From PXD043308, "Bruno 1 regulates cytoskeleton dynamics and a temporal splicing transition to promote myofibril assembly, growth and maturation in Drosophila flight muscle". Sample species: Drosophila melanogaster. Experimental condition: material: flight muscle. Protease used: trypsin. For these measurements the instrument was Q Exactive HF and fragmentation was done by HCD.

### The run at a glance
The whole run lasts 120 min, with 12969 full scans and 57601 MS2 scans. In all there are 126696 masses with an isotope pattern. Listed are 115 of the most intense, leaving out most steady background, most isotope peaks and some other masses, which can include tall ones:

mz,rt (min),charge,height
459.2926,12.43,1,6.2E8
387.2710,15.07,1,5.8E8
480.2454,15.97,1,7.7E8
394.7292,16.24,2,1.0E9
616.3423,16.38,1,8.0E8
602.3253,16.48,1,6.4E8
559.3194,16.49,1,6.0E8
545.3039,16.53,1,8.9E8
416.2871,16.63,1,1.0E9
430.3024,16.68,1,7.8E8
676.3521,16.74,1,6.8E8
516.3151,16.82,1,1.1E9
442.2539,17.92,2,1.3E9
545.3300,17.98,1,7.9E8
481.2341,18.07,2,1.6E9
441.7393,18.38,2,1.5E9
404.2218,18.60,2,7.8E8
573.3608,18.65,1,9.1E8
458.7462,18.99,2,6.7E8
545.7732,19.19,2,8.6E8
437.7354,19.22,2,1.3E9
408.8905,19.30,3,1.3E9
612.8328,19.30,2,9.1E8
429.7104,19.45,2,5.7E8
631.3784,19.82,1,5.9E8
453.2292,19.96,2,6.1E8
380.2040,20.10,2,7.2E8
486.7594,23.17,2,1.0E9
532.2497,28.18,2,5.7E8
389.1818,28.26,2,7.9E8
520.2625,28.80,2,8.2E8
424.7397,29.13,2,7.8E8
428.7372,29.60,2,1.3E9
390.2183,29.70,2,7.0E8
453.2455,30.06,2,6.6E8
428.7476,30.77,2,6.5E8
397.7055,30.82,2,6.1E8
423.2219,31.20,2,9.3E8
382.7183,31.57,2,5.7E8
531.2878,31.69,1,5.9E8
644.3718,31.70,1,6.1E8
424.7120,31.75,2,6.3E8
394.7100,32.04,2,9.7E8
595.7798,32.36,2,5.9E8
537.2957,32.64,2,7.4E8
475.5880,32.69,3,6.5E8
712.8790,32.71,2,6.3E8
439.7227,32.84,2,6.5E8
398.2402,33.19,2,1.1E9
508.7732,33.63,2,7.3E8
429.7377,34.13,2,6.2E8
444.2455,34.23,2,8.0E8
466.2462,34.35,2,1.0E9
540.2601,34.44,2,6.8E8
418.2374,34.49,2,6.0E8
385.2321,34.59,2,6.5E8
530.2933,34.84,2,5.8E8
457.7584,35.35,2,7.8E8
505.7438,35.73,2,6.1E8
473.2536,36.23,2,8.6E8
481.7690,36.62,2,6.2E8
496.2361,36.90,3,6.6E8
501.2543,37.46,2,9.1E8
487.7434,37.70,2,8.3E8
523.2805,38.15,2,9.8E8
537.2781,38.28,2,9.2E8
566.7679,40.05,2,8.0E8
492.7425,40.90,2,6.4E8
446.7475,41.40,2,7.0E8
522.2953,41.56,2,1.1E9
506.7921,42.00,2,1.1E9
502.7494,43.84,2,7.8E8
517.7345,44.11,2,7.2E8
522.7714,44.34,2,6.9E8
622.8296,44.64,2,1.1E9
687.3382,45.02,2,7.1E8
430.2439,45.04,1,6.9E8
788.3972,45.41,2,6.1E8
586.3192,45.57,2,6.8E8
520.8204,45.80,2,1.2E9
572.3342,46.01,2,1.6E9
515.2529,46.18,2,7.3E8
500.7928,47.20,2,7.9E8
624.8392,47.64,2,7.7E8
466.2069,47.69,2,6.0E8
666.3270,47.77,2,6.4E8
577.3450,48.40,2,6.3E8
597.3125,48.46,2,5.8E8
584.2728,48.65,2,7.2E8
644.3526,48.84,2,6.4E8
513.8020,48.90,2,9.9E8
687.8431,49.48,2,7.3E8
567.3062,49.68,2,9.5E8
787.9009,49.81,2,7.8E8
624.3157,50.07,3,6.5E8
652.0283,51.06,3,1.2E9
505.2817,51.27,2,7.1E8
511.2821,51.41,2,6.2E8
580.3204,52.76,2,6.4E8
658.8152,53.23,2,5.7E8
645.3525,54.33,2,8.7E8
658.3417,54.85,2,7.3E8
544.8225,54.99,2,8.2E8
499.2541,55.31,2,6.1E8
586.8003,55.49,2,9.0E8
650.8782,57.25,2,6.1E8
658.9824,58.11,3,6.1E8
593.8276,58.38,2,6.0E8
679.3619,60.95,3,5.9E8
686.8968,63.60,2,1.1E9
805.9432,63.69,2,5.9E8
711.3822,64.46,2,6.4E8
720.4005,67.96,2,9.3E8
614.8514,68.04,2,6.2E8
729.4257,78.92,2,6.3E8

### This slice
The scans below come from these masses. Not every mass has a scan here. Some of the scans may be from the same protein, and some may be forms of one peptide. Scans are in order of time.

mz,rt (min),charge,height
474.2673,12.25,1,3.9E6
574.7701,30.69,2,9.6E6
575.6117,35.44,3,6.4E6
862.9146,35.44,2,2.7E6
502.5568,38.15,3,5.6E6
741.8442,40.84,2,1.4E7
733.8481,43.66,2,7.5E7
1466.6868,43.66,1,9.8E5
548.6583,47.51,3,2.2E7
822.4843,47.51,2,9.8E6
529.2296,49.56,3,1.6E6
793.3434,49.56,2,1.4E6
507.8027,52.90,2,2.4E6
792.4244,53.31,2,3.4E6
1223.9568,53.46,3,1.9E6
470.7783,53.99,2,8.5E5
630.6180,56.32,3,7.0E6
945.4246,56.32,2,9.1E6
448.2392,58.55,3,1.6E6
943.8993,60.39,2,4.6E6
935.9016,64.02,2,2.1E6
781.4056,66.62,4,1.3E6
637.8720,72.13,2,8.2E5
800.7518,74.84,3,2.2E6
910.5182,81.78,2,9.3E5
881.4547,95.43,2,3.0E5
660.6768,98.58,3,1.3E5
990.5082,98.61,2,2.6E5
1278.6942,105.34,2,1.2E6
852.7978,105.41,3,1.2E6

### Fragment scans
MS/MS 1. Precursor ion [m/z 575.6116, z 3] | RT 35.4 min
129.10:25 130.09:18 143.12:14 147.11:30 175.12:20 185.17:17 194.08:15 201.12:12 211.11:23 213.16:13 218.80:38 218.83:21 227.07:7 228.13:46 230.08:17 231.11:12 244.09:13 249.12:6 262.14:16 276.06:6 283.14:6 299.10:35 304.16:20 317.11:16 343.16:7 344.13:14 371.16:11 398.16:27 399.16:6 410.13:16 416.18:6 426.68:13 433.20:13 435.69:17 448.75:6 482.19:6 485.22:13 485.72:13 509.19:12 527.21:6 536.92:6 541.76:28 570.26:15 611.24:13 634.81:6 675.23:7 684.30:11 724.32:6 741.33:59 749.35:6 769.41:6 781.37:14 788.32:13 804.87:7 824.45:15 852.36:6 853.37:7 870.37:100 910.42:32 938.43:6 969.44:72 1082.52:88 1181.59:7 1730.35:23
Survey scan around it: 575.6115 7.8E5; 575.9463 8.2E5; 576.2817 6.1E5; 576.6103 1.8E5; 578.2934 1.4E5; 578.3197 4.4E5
Candidate: VQDNSVLVEGNHEER
Confidence in the match: 99%
Competing matches: -
Protein: Heat shock protein 23 (Hsp23, P02516)
Identified fragments: 175.12 = y1, 185.17 = internal-VL-28, 211.11 = b2-17, 213.16 = internal-VL, 228.13 = b2, 230.08 = internal-DN, 244.09 = internal-QD, 299.10 = internal-DNS-18, 304.16 = y2, 317.11 = internal-DNS, 343.16 = b3, 371.16 = y6^2, 416.18 = y3-17, 426.68 = y7-18^2, 433.20 = y3, 435.69 = y7^2, 485.22 = y8^2, 485.72 = y8^2 13C, 527.21 = b5-17, 541.76 = y9^2, 570.26 = y4, 634.81 = y11^2, 684.30 = y5, 741.33 = y6, 749.35 = y13^2, 804.87 = y14-17^2, 852.36 = y7-18, 853.37 = y7-18 13C, 870.37 = y7, 969.44 = y8, 1082.52 = y9, 1181.59 = y10

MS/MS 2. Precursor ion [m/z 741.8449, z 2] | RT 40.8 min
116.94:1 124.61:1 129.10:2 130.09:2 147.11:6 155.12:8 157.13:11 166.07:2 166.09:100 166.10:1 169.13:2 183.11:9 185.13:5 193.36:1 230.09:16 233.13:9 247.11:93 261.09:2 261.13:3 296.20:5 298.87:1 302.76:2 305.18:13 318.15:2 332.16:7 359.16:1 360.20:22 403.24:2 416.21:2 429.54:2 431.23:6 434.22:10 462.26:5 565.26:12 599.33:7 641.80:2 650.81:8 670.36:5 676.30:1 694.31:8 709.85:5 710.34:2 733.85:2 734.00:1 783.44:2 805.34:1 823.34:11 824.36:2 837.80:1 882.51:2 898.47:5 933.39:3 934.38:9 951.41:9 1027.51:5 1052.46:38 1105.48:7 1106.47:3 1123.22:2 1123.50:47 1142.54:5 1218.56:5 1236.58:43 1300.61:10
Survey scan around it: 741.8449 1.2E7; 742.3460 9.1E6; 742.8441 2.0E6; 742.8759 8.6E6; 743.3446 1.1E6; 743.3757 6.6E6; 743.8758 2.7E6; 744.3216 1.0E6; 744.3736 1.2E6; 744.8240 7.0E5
Candidate: VM[Oxidation]IATQEEMESAK
Confidence in the match: 99%
Competing matches: -
Protein: NADH dehydrogenase [ubiquinone] 1 beta subcomplex subunit 7 (ND-B18, Q9VXZ0)
Identified fragments: 129.10 = y1-18, 130.09 = y1-17, 147.11 = y1, 157.13 = internal-IA-28, 183.11 = b2-64, 185.13 = internal-IA, 233.13 = internal-M[Oxidation]I-28, 247.11 = b2, 261.09 = internal-EM, 261.13 = internal-M[Oxidation]I, 296.20 = b3-64, 305.18 = y3, 332.16 = internal-M[Oxidation]IA, 359.16 = internal-TQE, 360.20 = b3, 403.24 = a4, 416.21 = y4-18, 431.23 = b4, 434.22 = y4, 565.26 = y5, 676.30 = y6-18, 694.31 = y6, 709.85 = precursor-64^2, 805.34 = y7-18, 823.34 = y7, 933.39 = y8-18, 934.38 = y8-17, 951.41 = y8, 1052.46 = y9, 1105.48 = y10-18, 1106.47 = y10-17, 1123.50 = y10, 1218.56 = y11-18, 1236.58 = y11

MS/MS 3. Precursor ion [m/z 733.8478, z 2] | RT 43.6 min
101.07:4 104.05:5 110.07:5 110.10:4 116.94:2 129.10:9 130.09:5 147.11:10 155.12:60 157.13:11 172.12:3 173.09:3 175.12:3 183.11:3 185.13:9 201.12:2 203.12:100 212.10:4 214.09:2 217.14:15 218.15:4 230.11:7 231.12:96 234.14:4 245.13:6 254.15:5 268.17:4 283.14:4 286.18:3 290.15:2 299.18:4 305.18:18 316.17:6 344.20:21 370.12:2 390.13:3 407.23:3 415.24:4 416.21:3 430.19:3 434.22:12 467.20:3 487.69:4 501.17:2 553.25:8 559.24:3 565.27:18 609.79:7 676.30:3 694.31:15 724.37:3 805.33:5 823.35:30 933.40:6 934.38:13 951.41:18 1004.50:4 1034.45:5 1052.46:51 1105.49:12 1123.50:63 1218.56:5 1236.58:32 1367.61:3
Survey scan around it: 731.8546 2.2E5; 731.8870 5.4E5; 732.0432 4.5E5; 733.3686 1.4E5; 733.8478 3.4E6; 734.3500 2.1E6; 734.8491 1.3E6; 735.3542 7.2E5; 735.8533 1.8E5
Against scan 2, the neutral mass is about 15.99 Da lighter. Shared peaks include scan 2's y4, y5, y6, y7, y8, y9, y10 and y11. Shifted by that mass: scan 2's b2 to 231.12, b3 to 344.20, b4 to 415.24.
Candidate: VMIATQEEMESAK
Confidence in the match: 99%
Competing matches: -
Protein: NADH dehydrogenase [ubiquinone] 1 beta subcomplex subunit 7 (ND-B18, Q9VXZ0)
Identified fragments: 101.07 = imm(Q), 104.05 = imm(M), 129.10 = y1-18, 130.09 = y1-17, 147.11 = y1, 157.13 = internal-IA-28, 173.09 = internal-AT, 185.13 = internal-IA, 201.12 = y2-17, 203.12 = a2, 212.10 = internal-TQ-18, 217.14 = internal-MI-28, 218.15 = y2, 230.11 = internal-TQ, 231.12 = b2, 245.13 = internal-MI, 268.17 = internal-IAT-18, 286.18 = internal-IAT, 305.18 = y3, 316.17 = internal-MIA, 344.20 = b3, 390.13 = internal-EEM, 415.24 = b4, 416.21 = y4-18, 430.19 = internal-ATQE, 434.22 = y4, 467.20 = y8-18^2, 553.25 = y10-18^2, 565.27 = y5, 609.79 = y11-18^2, 676.30 = y6-18, 694.31 = y6, 805.33 = y7-18, 823.35 = y7, 933.40 = y8-18, 934.38 = y8-17, 951.41 = y8, 1034.45 = y9-18, 1052.46 = y9, 1105.49 = y10-18, 1123.50 = y10, 1218.56 = y11-18, 1236.58 = y11, 1367.61 = y12

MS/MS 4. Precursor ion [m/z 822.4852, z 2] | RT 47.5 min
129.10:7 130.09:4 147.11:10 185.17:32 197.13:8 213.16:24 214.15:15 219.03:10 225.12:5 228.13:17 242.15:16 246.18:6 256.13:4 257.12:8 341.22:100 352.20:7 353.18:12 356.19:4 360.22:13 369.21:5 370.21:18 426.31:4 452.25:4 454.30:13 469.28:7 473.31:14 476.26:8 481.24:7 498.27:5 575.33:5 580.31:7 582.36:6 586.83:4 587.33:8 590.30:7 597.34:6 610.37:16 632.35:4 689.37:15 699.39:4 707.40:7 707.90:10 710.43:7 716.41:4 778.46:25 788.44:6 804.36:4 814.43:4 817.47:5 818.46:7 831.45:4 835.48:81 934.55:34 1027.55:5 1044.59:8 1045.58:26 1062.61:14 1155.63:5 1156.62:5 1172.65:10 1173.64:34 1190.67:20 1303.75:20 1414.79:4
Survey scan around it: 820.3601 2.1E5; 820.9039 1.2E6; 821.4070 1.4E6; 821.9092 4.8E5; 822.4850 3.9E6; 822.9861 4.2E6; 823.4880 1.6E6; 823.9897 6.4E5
Candidate: IVQIQQVGPAHLNVK
Confidence in the match: 99%
Competing matches: -
Protein: Heat shock protein 23 (Hsp23, P02516)
Identified fragments: 129.10 = y1-18, 130.09 = y1-17, 147.11 = y1, 185.17 = a2, 213.16 = b2, 214.15 = internal-QI-28, 228.13 = internal-VQ, 242.15 = internal-QI, 246.18 = y2, 257.12 = internal-QQ, 341.22 = b3, 356.19 = internal-QQV, 360.22 = y3, 370.21 = internal-QIQ, 426.31 = a4, 454.30 = b4, 469.28 = internal-VQIQ, 473.31 = y4, 498.27 = internal-QIQQ, 582.36 = b5, 587.33 = y11-17^2, 610.37 = y5, 632.35 = internal-PAHLNV, 707.90 = y13-17^2, 710.43 = b6, 716.41 = y13^2, 778.46 = y7, 818.46 = y8-17, 835.48 = y8, 934.55 = y9, 1045.58 = y10-17, 1062.61 = y10, 1173.64 = y11-17, 1190.67 = y11, 1303.75 = y12, 1414.79 = y13-17

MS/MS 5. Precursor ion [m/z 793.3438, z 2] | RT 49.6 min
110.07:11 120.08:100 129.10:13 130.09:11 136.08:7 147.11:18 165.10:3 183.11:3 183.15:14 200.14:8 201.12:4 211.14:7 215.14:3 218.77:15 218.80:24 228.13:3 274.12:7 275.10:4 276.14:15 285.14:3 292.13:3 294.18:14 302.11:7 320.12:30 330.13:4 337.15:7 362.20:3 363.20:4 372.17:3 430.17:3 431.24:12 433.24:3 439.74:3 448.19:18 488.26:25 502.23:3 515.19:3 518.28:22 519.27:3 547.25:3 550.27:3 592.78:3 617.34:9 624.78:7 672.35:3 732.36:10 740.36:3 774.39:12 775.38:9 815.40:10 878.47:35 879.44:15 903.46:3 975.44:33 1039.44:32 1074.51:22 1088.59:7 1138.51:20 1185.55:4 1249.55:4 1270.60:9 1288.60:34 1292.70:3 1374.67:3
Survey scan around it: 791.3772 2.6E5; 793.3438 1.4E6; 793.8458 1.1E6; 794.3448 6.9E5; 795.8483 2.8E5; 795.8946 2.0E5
Candidate: DGFQVC[Carbamidomethyl]M[Oxidation]DVSHFK
Confidence in the match: 99%
Competing matches: -
Protein: Heat shock protein 23 (Hsp23, P02516)
Identified fragments: 110.07 = imm(H), 120.08 = imm(F), 129.10 = y1-18, 130.09 = y1-17, 147.11 = y1, 200.14 = internal-QV-28, 228.13 = internal-QV, 276.14 = internal-FQ, 285.14 = internal-HF, 292.13 = a3, 294.18 = y2, 302.11 = b3-18, 320.12 = b3, 372.17 = internal-SHF, 430.17 = b4-18, 431.24 = y3, 448.19 = b4, 518.28 = y4, 547.25 = b5, 617.34 = y5, 624.78 = y10-18^2, 732.36 = y6, 815.40 = y7-64, 975.44 = y8-64, 1039.44 = y8, 1074.51 = y9-64, 1138.51 = y9, 1249.55 = y10-17

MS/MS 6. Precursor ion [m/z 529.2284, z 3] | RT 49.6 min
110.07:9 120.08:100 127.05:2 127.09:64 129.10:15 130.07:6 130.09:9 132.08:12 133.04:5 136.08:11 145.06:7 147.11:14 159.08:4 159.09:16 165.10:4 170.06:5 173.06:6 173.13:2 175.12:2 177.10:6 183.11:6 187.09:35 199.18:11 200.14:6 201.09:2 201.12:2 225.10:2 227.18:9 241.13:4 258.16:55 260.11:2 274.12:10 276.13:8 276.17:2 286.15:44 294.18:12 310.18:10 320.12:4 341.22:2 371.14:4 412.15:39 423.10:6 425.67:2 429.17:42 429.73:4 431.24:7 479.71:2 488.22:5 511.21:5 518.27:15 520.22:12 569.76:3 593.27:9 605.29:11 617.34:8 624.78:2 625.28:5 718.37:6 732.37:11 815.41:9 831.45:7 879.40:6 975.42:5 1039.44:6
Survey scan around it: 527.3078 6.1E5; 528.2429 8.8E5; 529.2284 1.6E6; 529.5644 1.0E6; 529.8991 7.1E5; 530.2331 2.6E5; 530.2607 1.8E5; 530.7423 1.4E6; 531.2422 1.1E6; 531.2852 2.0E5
The same neutral mass as scan 5, at another charge and at about the same time. Shared peaks include that scan's b3, y1, y2, y3, y4, y5, y6 and y8.
Candidate: DGFQVC[Carbamidomethyl]M[Oxidation]DVSHFK
Confidence in the match: 99%
Competing matches: -
Protein: Heat shock protein 23 (Hsp23, P02516)
Identified fragments: 110.07 = imm(H), 120.08 = imm(F), 129.10 = y1-18, 130.09 = y1-17, 133.04 = imm(C(cam)), 145.06 = a2, 147.11 = y1, 173.06 = b2, 294.18 = y2, 320.12 = b3, 423.10 = internal-C[Carbamidomethyl]M[Oxidation]D, 431.24 = y3, 488.22 = y8-64^2, 511.21 = y8-18^2, 518.27 = y4, 520.22 = y8^2, 569.76 = y9^2, 617.34 = y5, 624.78 = y10-18^2, 625.28 = y10-17^2, 732.37 = y6, 815.41 = y7-64, 879.40 = y7, 1039.44 = y8

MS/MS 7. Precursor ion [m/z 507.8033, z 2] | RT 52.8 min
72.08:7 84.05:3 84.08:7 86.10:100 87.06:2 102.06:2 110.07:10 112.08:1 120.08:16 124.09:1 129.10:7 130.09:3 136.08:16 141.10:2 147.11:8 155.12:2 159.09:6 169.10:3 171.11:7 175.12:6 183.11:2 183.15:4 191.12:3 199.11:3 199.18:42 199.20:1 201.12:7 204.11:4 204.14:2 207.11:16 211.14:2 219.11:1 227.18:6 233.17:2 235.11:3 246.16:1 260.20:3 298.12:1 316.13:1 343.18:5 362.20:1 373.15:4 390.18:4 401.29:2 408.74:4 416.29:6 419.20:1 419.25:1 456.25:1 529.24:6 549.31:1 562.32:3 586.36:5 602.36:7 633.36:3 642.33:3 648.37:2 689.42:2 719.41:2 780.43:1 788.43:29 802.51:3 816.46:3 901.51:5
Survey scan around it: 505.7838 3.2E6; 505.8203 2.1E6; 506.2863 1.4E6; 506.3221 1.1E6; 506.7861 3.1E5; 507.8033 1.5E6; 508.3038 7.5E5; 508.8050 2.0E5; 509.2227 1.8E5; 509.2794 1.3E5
Candidate: none found

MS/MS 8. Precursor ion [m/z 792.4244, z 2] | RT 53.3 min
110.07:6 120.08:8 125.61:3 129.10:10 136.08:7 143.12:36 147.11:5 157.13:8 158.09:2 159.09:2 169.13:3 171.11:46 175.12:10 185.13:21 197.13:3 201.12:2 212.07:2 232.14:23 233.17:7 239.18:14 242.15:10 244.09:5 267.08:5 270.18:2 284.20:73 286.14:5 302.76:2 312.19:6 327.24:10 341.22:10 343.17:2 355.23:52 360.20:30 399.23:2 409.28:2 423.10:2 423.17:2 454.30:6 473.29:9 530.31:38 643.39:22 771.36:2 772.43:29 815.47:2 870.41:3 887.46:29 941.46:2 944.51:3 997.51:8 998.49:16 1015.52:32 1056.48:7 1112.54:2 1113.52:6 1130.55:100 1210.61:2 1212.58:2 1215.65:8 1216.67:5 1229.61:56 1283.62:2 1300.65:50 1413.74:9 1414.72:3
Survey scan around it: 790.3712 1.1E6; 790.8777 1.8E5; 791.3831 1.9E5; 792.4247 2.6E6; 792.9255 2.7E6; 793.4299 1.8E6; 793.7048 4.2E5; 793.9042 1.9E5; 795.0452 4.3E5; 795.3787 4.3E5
Candidate: AVIAVDQDELGIQGR
Confidence in the match: 99%
Competing matches: -
Protein: Alpha-galactosidase (CT24026, Q7K127)
Identified fragments: 143.12 = a2, 157.13 = internal-IA-28, 158.09 = y1-17, 171.11 = b2, 175.12 = y1, 185.13 = internal-IA, 232.14 = y2, 242.15 = internal-IQ, 244.09 = internal-DQ, 284.20 = b3, 286.14 = internal-AVD, 327.24 = a4, 355.23 = b4, 360.20 = y3, 399.23 = internal-IAVD, 454.30 = b5, 473.29 = y4, 530.31 = y5, 643.39 = y6, 772.43 = y7, 887.46 = y8, 941.46 = b9, 997.51 = y9-18, 998.49 = y9-17, 1015.52 = y9, 1112.54 = y10-18, 1113.52 = y10-17, 1130.55 = y10, 1212.58 = y11-17, 1229.61 = y11, 1283.62 = y12-17, 1300.65 = y12, 1413.74 = y13

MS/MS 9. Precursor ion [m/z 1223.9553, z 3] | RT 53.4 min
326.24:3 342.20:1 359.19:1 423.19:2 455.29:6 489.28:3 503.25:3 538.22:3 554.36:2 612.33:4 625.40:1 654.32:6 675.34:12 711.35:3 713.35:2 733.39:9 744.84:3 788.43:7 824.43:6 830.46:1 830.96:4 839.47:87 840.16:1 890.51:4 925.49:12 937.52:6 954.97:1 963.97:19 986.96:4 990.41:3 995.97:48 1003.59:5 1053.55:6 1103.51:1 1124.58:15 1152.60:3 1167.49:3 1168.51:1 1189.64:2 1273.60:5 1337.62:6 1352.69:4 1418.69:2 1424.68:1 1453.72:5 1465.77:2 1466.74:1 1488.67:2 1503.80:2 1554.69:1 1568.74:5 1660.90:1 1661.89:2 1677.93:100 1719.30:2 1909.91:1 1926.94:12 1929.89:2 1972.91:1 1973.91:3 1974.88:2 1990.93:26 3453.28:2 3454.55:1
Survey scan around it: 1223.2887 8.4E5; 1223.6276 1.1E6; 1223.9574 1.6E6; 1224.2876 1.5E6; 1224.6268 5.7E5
Candidate: not identified

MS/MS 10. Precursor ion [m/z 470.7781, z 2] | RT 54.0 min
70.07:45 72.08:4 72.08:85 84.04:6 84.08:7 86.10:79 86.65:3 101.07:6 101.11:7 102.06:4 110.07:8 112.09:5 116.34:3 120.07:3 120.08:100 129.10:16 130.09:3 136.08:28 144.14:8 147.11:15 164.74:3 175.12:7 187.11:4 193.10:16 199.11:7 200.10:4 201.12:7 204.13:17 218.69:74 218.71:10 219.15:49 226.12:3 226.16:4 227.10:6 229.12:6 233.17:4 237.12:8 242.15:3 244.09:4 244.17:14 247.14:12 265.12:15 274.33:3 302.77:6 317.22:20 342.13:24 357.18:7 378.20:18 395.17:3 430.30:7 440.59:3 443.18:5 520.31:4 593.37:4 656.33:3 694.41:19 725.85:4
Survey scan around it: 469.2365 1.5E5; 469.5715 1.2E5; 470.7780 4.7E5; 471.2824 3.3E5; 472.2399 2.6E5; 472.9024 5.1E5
Candidate: VFTYLLGK
Confidence in the match: 95%
Competing matches: -
Protein: Ca[2+] channel Muscle-specific alpha2/delta subunit, isoform A (Ca-Ma2d, Q8IP22)
Identified fragments: 72.08 = imm(V), 84.08 = imm(K-17), 86.10 = imm(L/I), 101.11 = imm(K), 120.08 = imm(F), 129.10 = y1-18, 130.09 = y1-17, 136.08 = imm(Y), 147.11 = y1, 187.11 = y2-17, 204.13 = y2, 219.15 = a2, 237.12 = internal-TY-28, 247.14 = b2, 265.12 = internal-TY, 317.22 = y3, 378.20 = internal-TYL, 430.30 = y4, 593.37 = y5, 694.41 = y6

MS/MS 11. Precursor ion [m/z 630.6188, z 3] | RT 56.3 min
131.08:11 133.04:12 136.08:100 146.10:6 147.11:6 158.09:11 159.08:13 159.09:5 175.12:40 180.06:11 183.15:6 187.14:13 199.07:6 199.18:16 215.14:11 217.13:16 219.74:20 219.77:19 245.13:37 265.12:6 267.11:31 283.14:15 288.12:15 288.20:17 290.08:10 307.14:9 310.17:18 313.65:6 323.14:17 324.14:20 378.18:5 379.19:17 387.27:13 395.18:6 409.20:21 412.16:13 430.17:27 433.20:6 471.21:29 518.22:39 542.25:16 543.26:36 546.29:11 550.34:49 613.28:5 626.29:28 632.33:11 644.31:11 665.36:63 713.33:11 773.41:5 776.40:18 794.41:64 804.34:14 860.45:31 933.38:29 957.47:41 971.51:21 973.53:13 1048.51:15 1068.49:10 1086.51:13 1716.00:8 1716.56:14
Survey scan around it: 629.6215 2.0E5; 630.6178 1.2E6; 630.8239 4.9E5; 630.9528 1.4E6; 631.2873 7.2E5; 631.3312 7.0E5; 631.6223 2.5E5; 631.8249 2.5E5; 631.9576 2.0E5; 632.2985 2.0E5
Candidate: HEYLTC[Carbamidomethyl]EYEDYVLR
Confidence in the match: 99%
Competing matches: -
Protein: NADH dehydrogenase [ubiquinone] 1 beta subcomplex subunit 7 (ND-B18, Q9VXZ0)
Identified fragments: 133.04 = imm(C(cam)), 136.08 = imm(Y), 158.09 = y1-17, 175.12 = y1, 187.14 = internal-LT-28, 215.14 = internal-LT, 267.11 = b2, 288.20 = y2, 290.08 = internal-C[Carbamidomethyl]E, 313.65 = b5-18^2, 387.27 = y3, 412.16 = b3-18, 430.17 = b3, 543.26 = b4, 550.34 = y4, 626.29 = b5-18, 644.31 = b5, 665.36 = y5, 776.40 = y6-18, 794.41 = y6, 804.34 = b6, 933.38 = b7, 957.47 = y7, 1068.49 = y8-18, 1086.51 = y8

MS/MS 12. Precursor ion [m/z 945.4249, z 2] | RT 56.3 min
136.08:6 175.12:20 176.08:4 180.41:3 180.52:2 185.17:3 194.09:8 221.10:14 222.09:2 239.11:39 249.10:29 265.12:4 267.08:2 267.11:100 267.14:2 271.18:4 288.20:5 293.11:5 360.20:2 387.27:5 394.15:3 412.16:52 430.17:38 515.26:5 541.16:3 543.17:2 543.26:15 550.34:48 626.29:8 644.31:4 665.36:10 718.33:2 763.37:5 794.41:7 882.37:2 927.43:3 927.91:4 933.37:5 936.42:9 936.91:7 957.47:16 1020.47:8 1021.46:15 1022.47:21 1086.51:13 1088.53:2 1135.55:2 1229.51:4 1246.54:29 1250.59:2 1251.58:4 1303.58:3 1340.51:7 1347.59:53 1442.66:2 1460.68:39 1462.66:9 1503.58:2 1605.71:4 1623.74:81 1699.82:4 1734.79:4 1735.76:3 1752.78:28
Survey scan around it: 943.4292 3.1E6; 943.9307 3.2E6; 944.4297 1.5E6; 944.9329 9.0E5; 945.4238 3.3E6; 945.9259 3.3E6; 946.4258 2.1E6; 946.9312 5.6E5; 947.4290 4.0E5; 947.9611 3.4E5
The same neutral mass as scan 11, at another charge and at about the same time. The peaks in common include that scan's y1, y2, y3, y4, y5, y6, y7 and y8.
Candidate: HEYLTC[Carbamidomethyl]EYEDYVLR
Confidence in the match: 99%
Competing matches: -
Protein: NADH dehydrogenase [ubiquinone] 1 beta subcomplex subunit 7 (ND-B18, Q9VXZ0)
Identified fragments: 136.08 = imm(Y), 175.12 = y1, 239.11 = a2, 249.10 = b2-18, 265.12 = internal-EY-28, 267.11 = b2, 271.18 = y2-17, 288.20 = y2, 293.11 = internal-EY, 387.27 = y3, 412.16 = b3-18, 430.17 = b3, 515.26 = a4, 543.26 = b4, 550.34 = y4, 626.29 = b5-18, 644.31 = b5, 665.36 = y5, 794.41 = y6, 933.37 = b7, 936.42 = precursor-18^2, 936.91 = precursor-17^2, 957.47 = y7, 1086.51 = y8, 1229.51 = y9-17, 1246.54 = y9, 1340.51 = b10, 1347.59 = y10, 1442.66 = y11-18, 1460.68 = y11, 1503.58 = b11, 1605.71 = y12-18, 1623.74 = y12, 1735.76 = y13-17, 1752.78 = y13

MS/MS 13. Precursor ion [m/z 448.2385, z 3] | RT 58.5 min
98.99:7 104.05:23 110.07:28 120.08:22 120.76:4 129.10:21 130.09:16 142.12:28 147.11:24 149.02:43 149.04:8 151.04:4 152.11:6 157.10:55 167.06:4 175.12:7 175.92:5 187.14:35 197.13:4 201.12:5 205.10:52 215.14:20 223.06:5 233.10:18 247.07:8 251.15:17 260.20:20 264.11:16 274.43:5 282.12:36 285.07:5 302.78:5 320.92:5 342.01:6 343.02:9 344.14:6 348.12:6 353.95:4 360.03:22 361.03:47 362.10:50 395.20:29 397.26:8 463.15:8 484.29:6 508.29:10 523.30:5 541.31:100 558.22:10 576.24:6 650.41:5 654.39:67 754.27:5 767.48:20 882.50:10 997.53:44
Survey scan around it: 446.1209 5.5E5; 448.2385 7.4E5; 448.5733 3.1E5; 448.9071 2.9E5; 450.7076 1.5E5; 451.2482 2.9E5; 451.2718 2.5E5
Candidate: ITMDDLLGSHLK
Confidence in the match: 99%
Competing matches: -
Protein: GH08677p (nmd, Q9VL02)
Identified fragments: 104.05 = imm(M), 110.07 = imm(H), 129.10 = y1-18, 130.09 = y1-17, 147.11 = y1, 187.14 = a2, 197.13 = b2-18, 205.10 = internal-TM-28, 215.14 = b2, 233.10 = internal-TM, 247.07 = internal-MD, 251.15 = internal-HL, 260.20 = y2, 264.11 = internal-GSH-18, 282.12 = internal-GSH, 344.14 = internal-DDL, 348.12 = internal-TMD, 362.10 = internal-MDD, 395.20 = internal-LGSH, 397.26 = y3, 463.15 = internal-TMDD, 484.29 = y4, 523.30 = y5-18, 541.31 = y5, 558.22 = b5-18, 576.24 = b5, 654.39 = y6, 767.48 = y7, 882.50 = y8, 997.53 = y9

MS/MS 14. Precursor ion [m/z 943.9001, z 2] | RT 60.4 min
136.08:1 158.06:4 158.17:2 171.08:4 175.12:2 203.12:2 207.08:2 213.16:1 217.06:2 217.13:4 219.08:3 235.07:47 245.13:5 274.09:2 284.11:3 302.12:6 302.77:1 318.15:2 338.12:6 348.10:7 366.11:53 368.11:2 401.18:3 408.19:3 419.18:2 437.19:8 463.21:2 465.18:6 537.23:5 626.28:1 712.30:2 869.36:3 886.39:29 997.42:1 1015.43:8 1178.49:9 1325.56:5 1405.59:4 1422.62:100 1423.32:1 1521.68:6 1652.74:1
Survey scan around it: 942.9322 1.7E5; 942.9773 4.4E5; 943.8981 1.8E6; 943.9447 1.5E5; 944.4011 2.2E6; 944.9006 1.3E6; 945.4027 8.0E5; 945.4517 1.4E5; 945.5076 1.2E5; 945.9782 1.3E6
Candidate: M[Oxidation]SMVPFYEPYYC[Carbamidomethyl]QR
Confidence in the match: 98%
Competing matches: -
Protein: Heat shock protein 23 (Hsp23, P02516)
Identified fragments: 136.08 = imm(Y), 171.08 = b2-64, 175.12 = y1, 207.08 = a2, 217.06 = b2-18, 217.13 = internal-PF-28, 219.08 = internal-SM, 235.07 = b2, 245.13 = internal-PF, 302.12 = b3-64, 318.15 = internal-SMV, 338.12 = a3, 348.10 = b3-18, 366.11 = b3, 401.18 = b4-64, 408.19 = internal-PFY, 437.19 = a4, 463.21 = y3, 465.18 = b4, 537.23 = internal-PFYE, 626.28 = y4, 869.36 = y6-17, 886.39 = y6, 997.42 = y7-18, 1015.43 = y7, 1178.49 = y8, 1325.56 = y9, 1405.59 = y10-17, 1422.62 = y10, 1521.68 = y11

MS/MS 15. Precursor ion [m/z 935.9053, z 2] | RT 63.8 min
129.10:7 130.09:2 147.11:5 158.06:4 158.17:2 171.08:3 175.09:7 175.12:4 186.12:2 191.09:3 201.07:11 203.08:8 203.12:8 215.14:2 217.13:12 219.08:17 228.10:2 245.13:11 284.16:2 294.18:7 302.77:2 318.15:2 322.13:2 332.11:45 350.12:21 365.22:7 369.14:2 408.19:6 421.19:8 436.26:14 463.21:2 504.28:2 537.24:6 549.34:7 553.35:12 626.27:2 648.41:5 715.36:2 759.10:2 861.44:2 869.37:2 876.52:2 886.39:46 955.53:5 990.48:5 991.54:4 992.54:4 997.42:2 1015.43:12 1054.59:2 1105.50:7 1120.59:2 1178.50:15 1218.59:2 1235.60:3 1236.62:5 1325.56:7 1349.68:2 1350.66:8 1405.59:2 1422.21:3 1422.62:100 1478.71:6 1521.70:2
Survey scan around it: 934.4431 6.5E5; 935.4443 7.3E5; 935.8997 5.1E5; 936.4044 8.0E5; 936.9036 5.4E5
Against scan 14, this peptide measures about 15.99 Da lighter. Shared peaks include that scan's y3, y4, y6, y7, y8, y9, y10 and y11. Moved by the same mass: scan 14's b2 to 219.08, b3 to 350.12.
Candidate: MSMVPFYEPYYC[Carbamidomethyl]QR
Confidence in the match: 99%
Competing matches: -
Protein: Heat shock protein 23 (Hsp23, P02516)
Identified fragments: 175.12 = y1, 191.09 = a2, 201.07 = b2-18, 217.13 = internal-PF-28, 219.08 = b2, 245.13 = internal-PF, 318.15 = internal-SMV, 322.13 = a3, 332.11 = b3-18, 350.12 = b3, 408.19 = internal-PFY, 463.21 = y3, 537.24 = internal-PFYE, 626.27 = y4, 869.37 = y6-17, 886.39 = y6, 997.42 = y7-18, 1015.43 = y7, 1178.50 = y8, 1325.56 = y9, 1405.59 = y10-17, 1422.62 = y10, 1521.70 = y11
Apparently also in the isolation window: MATSGANDEDEVVIAAFK/2 at m/z 934.44, with 147.11 = y1, 203.08 = b2, 294.18 = y2, 365.22 = y3, 436.26 = y4, 549.34 = y5, 648.41 = y6, 876.52 = y8, 1120.59 = y10

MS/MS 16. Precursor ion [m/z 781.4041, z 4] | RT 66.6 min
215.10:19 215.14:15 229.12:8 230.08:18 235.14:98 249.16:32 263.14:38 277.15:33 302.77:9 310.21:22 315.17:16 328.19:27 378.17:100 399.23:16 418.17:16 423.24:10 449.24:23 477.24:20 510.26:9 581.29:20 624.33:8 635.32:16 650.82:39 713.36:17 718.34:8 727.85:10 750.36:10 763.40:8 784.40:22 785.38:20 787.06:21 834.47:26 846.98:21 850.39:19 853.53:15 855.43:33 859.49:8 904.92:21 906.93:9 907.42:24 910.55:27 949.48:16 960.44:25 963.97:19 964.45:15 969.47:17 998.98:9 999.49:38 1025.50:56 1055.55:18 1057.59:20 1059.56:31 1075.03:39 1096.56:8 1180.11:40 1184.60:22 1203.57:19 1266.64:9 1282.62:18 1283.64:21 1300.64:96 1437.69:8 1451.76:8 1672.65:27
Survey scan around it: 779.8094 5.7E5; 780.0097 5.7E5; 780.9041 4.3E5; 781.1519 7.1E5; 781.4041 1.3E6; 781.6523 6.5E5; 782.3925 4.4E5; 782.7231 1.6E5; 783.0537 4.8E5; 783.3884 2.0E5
Candidate: YVDVIATPLVLQNEQHPPTWTHAFTDK isolated at M+2
Confidence in the match: 99%
Competing matches: -
Protein: Ca[2+] channel Muscle-specific alpha2/delta subunit, isoform A (Ca-Ma2d, Q8IP22)
Identified fragments: 215.10 = internal-VD, 235.14 = a2, 263.14 = b2, 310.21 = internal-PLV, 328.19 = internal-DVI, 378.17 = b3, 399.23 = internal-DVIA, 449.24 = a4, 477.24 = b4, 510.26 = y4, 581.29 = y5, 650.82 = y11^2, 787.06 = y20^3, 904.92 = y15^2, 960.44 = y16-17^2, 1025.50 = y17^2, 1075.03 = y18^2, 1203.57 = y10, 1282.62 = y11-18, 1300.64 = y11, 1437.69 = y12

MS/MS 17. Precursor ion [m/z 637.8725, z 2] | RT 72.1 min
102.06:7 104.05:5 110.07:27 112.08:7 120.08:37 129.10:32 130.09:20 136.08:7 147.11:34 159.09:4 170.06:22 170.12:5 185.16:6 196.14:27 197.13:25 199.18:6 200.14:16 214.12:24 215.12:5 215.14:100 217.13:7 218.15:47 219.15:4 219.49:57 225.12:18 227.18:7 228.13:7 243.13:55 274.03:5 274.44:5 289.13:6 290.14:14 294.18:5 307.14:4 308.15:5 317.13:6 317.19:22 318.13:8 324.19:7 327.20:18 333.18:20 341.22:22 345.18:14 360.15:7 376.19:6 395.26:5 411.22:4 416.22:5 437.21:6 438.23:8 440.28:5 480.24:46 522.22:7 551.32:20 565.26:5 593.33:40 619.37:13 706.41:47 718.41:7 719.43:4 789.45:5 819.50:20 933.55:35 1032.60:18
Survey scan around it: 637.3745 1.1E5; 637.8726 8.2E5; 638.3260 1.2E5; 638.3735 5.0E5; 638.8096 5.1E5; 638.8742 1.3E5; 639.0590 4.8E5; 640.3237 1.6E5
Candidate: ELVNLLIFDAK
Confidence in the match: 99%
Competing matches: -
Protein: Ca[2+] channel Muscle-specific alpha2/delta subunit, isoform A (Ca-Ma2d, Q8IP22)
Identified fragments: 102.06 = a1, 120.08 = imm(F), 129.10 = y1-18, 130.09 = y1-17, 147.11 = y1, 199.18 = internal-LL-28, 200.14 = y2-18, 214.12 = internal-VN, 215.14 = a2, 218.15 = y2, 219.15 = y2 13C, 225.12 = b2-18, 227.18 = internal-LL, 228.13 = internal-NL, 243.13 = b2, 324.19 = b3-18, 327.20 = internal-LVN, 333.18 = y3, 341.22 = internal-NLL, 376.19 = internal-IFD, 438.23 = b4-18, 440.28 = internal-LVNL, 480.24 = y4, 551.32 = b5-18, 593.33 = y5, 706.41 = y6, 819.50 = y7, 933.55 = y8, 1032.60 = y9

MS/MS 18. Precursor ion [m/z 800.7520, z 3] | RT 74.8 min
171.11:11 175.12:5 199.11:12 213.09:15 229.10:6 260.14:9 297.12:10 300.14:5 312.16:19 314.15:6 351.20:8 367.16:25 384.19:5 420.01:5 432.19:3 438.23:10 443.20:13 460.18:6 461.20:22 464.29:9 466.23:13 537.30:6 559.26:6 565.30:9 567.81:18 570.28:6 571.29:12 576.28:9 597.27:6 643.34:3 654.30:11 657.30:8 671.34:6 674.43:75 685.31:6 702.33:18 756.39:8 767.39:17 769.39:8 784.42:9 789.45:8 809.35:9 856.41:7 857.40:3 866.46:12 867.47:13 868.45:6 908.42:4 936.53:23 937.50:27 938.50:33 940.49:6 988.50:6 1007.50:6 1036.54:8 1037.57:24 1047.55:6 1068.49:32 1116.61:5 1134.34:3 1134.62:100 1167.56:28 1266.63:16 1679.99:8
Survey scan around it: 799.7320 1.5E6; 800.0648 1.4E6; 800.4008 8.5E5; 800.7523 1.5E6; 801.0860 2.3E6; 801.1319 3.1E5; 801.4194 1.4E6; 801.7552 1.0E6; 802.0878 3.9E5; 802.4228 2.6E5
Candidate: MKPDVMPGPDVVPTFDPLLGFK
Confidence in the match: 99%
Competing matches: -
Protein: NADH dehydrogenase [ubiquinone] 1 beta subcomplex subunit 7 (ND-B18, Q9VXZ0)
Identified fragments: 171.11 = internal-LG, 199.11 = internal-PT, 213.09 = internal-PD, 229.10 = internal-MP, 260.14 = b2, 312.16 = internal-PDV, 351.20 = y3, 367.16 = internal-PGPD, 443.20 = internal-PDVM, 461.20 = internal-PTFD, 464.29 = y4, 466.23 = internal-PGPDV, 565.30 = internal-PGPDVV, 567.81 = y10^2, 571.29 = b5, 597.27 = internal-PDVMPG, 671.34 = internal-PTFDPL, 674.43 = y6, 685.31 = b6-17, 702.33 = b6, 789.45 = y7, 856.41 = b8, 936.53 = y8, 1037.57 = y9, 1068.49 = b10, 1116.61 = y10-18, 1134.62 = y10, 1167.56 = b11, 1266.63 = b12

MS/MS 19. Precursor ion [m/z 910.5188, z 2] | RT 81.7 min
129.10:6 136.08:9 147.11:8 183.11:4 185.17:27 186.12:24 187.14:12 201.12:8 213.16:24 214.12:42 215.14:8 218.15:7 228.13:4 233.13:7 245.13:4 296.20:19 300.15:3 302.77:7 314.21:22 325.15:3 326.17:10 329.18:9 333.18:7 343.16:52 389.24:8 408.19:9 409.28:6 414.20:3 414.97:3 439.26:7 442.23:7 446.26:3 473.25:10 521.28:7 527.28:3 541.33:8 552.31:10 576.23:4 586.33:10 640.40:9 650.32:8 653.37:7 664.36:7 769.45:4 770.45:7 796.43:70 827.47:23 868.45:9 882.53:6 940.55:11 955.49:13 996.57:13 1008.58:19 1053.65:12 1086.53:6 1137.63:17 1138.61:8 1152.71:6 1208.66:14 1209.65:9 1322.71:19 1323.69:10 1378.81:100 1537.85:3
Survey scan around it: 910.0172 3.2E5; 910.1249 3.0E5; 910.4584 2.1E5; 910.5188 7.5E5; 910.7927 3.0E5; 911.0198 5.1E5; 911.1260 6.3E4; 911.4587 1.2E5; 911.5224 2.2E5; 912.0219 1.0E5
Candidate: NVEVPEVIIGAILGPSGR
Confidence in the match: 99%
Competing matches: -
Protein: RNA-binding protein Pasilla (ps, A0A0B4KGY6)
Identified fragments: 186.12 = a2, 214.12 = b2, 325.15 = b3-18, 326.17 = internal-EVP, 343.16 = b3, 439.26 = internal-PEVI, 442.23 = b4, 473.25 = y5, 521.28 = b5-18, 586.33 = y6, 650.32 = b6-18, 770.45 = y8, 827.47 = y9, 940.55 = y10, 1053.65 = y11, 1152.71 = y12, 1378.81 = y14

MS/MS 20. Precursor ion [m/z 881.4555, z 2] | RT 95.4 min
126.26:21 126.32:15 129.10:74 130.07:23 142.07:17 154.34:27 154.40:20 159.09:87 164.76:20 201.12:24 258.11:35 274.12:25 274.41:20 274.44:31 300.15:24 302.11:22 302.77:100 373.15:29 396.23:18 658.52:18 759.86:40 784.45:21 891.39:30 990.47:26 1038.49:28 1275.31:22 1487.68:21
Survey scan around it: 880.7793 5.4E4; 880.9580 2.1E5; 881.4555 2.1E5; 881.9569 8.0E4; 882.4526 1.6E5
Candidate: unidentified

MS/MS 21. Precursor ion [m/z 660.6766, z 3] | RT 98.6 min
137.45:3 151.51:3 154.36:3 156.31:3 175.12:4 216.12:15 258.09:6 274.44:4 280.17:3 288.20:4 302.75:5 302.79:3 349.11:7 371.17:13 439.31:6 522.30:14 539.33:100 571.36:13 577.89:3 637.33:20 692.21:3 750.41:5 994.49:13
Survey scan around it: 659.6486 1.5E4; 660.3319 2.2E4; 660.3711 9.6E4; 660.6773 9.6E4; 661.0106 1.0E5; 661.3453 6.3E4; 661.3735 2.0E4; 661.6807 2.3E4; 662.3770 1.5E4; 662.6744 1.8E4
Candidate: IEPC[Carbamidomethyl]IIFIDEIDSFLR
Confidence in the match: 90%
Competing matches: -
Protein: GH08677p (nmd, Q9VL02)
Identified fragments: 175.12 = y1, 288.20 = y2, 371.17 = internal-PC[Carbamidomethyl]I, 522.30 = y4, 637.33 = y5, 750.41 = y6, 994.49 = y8

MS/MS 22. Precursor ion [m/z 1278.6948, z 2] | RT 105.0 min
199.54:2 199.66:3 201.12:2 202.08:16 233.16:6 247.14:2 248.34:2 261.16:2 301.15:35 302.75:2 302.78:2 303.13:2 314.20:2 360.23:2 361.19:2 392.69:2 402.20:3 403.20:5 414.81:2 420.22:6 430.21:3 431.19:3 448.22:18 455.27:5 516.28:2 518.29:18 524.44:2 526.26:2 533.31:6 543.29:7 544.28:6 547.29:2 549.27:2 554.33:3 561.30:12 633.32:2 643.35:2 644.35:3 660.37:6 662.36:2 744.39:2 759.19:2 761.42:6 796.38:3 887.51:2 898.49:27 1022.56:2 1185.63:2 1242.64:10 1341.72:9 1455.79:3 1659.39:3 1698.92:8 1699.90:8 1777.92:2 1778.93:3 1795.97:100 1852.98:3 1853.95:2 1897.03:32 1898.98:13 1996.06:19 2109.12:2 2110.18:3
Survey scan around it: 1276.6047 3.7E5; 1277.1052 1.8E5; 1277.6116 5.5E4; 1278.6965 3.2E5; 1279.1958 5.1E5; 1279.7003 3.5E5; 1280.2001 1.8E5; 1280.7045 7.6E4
Candidate: SNVFIVTPPFIVGYLIYDLTER
Confidence in the match: 99%
Competing matches: -
Protein: Cytochrome b-c1 complex subunit 8 (UQCR-Q, Q9VVH5)
Identified fragments: 201.12 = internal-VT, 202.08 = b2, 233.16 = internal-FI-28, 247.14 = internal-VF, 261.16 = internal-FI, 301.15 = b3, 314.20 = internal-IVT, 360.23 = internal-VFI, 361.19 = internal-NVF, 420.22 = a4, 430.21 = b4-18, 431.19 = b4-17, 448.22 = b4, 455.27 = internal-PPFI, 518.29 = y4, 533.31 = a5, 543.29 = b5-18, 544.28 = b5-17, 554.33 = internal-PPFIV, 561.30 = b5, 633.32 = y5, 643.35 = b6-17, 660.37 = b6, 662.36 = y11-18^2, 744.39 = b7-17, 761.42 = b7, 796.38 = y6, 898.49 = y15^2, 1022.56 = y8, 1185.63 = y9, 1242.64 = y10, 1341.72 = y11, 1698.92 = y14, 1777.92 = y15-18, 1778.93 = y15-17, 1795.97 = y15, 1897.03 = y16, 1996.06 = y17

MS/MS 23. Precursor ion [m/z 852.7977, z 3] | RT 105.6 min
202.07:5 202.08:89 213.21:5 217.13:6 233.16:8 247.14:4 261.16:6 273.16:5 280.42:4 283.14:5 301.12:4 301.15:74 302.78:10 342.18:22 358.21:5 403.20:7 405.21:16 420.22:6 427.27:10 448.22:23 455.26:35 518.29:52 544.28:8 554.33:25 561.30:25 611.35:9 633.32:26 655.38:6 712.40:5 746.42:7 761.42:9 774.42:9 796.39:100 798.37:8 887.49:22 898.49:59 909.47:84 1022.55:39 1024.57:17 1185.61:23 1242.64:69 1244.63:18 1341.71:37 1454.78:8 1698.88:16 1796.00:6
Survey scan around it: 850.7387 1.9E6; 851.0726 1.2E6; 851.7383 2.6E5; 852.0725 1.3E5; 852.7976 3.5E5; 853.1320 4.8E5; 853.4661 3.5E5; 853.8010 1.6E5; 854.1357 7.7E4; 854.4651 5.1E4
The same neutral mass as scan 22, at another charge. Recurring here: that scan's y4, y5, y6, y8, y9, y10, y11 and y15^2.
Candidate: SNVFIVTPPFIVGYLIYDLTER
Confidence in the match: 99%
Competing matches: -
Protein: Cytochrome b-c1 complex subunit 8 (UQCR-Q, Q9VVH5)
Identified fragments: 202.08 = b2, 233.16 = internal-FI-28, 247.14 = internal-VF, 261.16 = internal-FI, 273.16 = a3, 283.14 = b3-18, 301.15 = b3, 342.18 = internal-PPF, 358.21 = internal-PFI, 405.21 = y3, 420.22 = a4, 448.22 = b4, 455.26 = internal-PPFI, 518.29 = y4, 544.28 = b5-17, 554.33 = internal-PPFIV, 561.30 = b5, 633.32 = y5, 761.42 = b7, 796.39 = y6, 898.49 = y15^2, 909.47 = y7, 1022.55 = y8, 1185.61 = y9, 1242.64 = y10, 1341.71 = y11, 1454.78 = y12

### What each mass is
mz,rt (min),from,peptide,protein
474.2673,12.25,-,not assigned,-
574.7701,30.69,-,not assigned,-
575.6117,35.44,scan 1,VQDNSVLVEGNHEER,Hsp23
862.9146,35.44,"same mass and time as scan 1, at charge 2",VQDNSVLVEGNHEER,Hsp23
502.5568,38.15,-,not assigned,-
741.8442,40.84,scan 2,VM[Oxidation]IATQEEMESAK,ND-B18
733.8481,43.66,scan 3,VMIATQEEMESAK,ND-B18
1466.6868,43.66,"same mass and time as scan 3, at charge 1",VMIATQEEMESAK,ND-B18
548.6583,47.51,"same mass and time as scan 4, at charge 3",IVQIQQVGPAHLNVK,Hsp23
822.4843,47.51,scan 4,IVQIQQVGPAHLNVK,Hsp23
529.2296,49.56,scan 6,DGFQVC[Carbamidomethyl]M[Oxidation]DVSHFK,Hsp23
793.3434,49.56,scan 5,DGFQVC[Carbamidomethyl]M[Oxidation]DVSHFK,Hsp23
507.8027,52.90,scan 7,not assigned,-
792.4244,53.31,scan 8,AVIAVDQDELGIQGR,Alpha-galactosidase (Q7K127)
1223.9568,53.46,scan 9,not assigned,-
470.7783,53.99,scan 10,VFTYLLGK,Ca-Ma2d
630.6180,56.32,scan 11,HEYLTC[Carbamidomethyl]EYEDYVLR,ND-B18
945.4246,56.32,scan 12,HEYLTC[Carbamidomethyl]EYEDYVLR,ND-B18
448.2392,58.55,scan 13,ITMDDLLGSHLK,nmd
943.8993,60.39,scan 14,M[Oxidation]SMVPFYEPYYC[Carbamidomethyl]QR,Hsp23
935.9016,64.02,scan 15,MSMVPFYEPYYC[Carbamidomethyl]QR,Hsp23
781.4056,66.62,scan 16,YVDVIATPLVLQNEQHPPTWTHAFTDK isolated at M+2,Ca-Ma2d
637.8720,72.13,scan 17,ELVNLLIFDAK,Ca-Ma2d
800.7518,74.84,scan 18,MKPDVMPGPDVVPTFDPLLGFK,ND-B18
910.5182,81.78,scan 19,NVEVPEVIIGAILGPSGR,ps
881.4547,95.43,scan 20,not assigned,-
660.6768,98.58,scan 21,IEPC[Carbamidomethyl]IIFIDEIDSFLR,nmd
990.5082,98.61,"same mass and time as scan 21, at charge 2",IEPC[Carbamidomethyl]IIFIDEIDSFLR,nmd
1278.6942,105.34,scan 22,SNVFIVTPPFIVGYLIYDLTER,UQCR-Q
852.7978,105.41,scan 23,SNVFIVTPPFIVGYLIYDLTER,UQCR-Q

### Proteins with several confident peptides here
- Scans 1, 4, 5, 6, 14 and 15: 4 peptides of Heat shock protein 23 (Hsp23, P02516). These scans cover residues 17-30, 69-81, 89-103 and 157-171 of its 186 residues.
- Scans 2, 3, 11, 12 and 18: 3 peptides of NADH dehydrogenase [ubiquinone] 1 beta subcomplex subunit 7 (ND-B18, Q9VXZ0). These scans cover residues 9-30, 36-48 and 83-96 of its 117 residues.
- Scans 10, 16 and 17: 3 peptides of Ca[2+] channel Muscle-specific alpha2/delta subunit, isoform A (Ca-Ma2d, Q8IP22). These scans cover residues 428-435, 470-496 and 775-785 of its 1215 residues.
- Scans 13 and 21: 2 peptides of GH08677p (nmd, Q9VL02). These scans cover residues 190-205 and 338-349 of its 369 residues.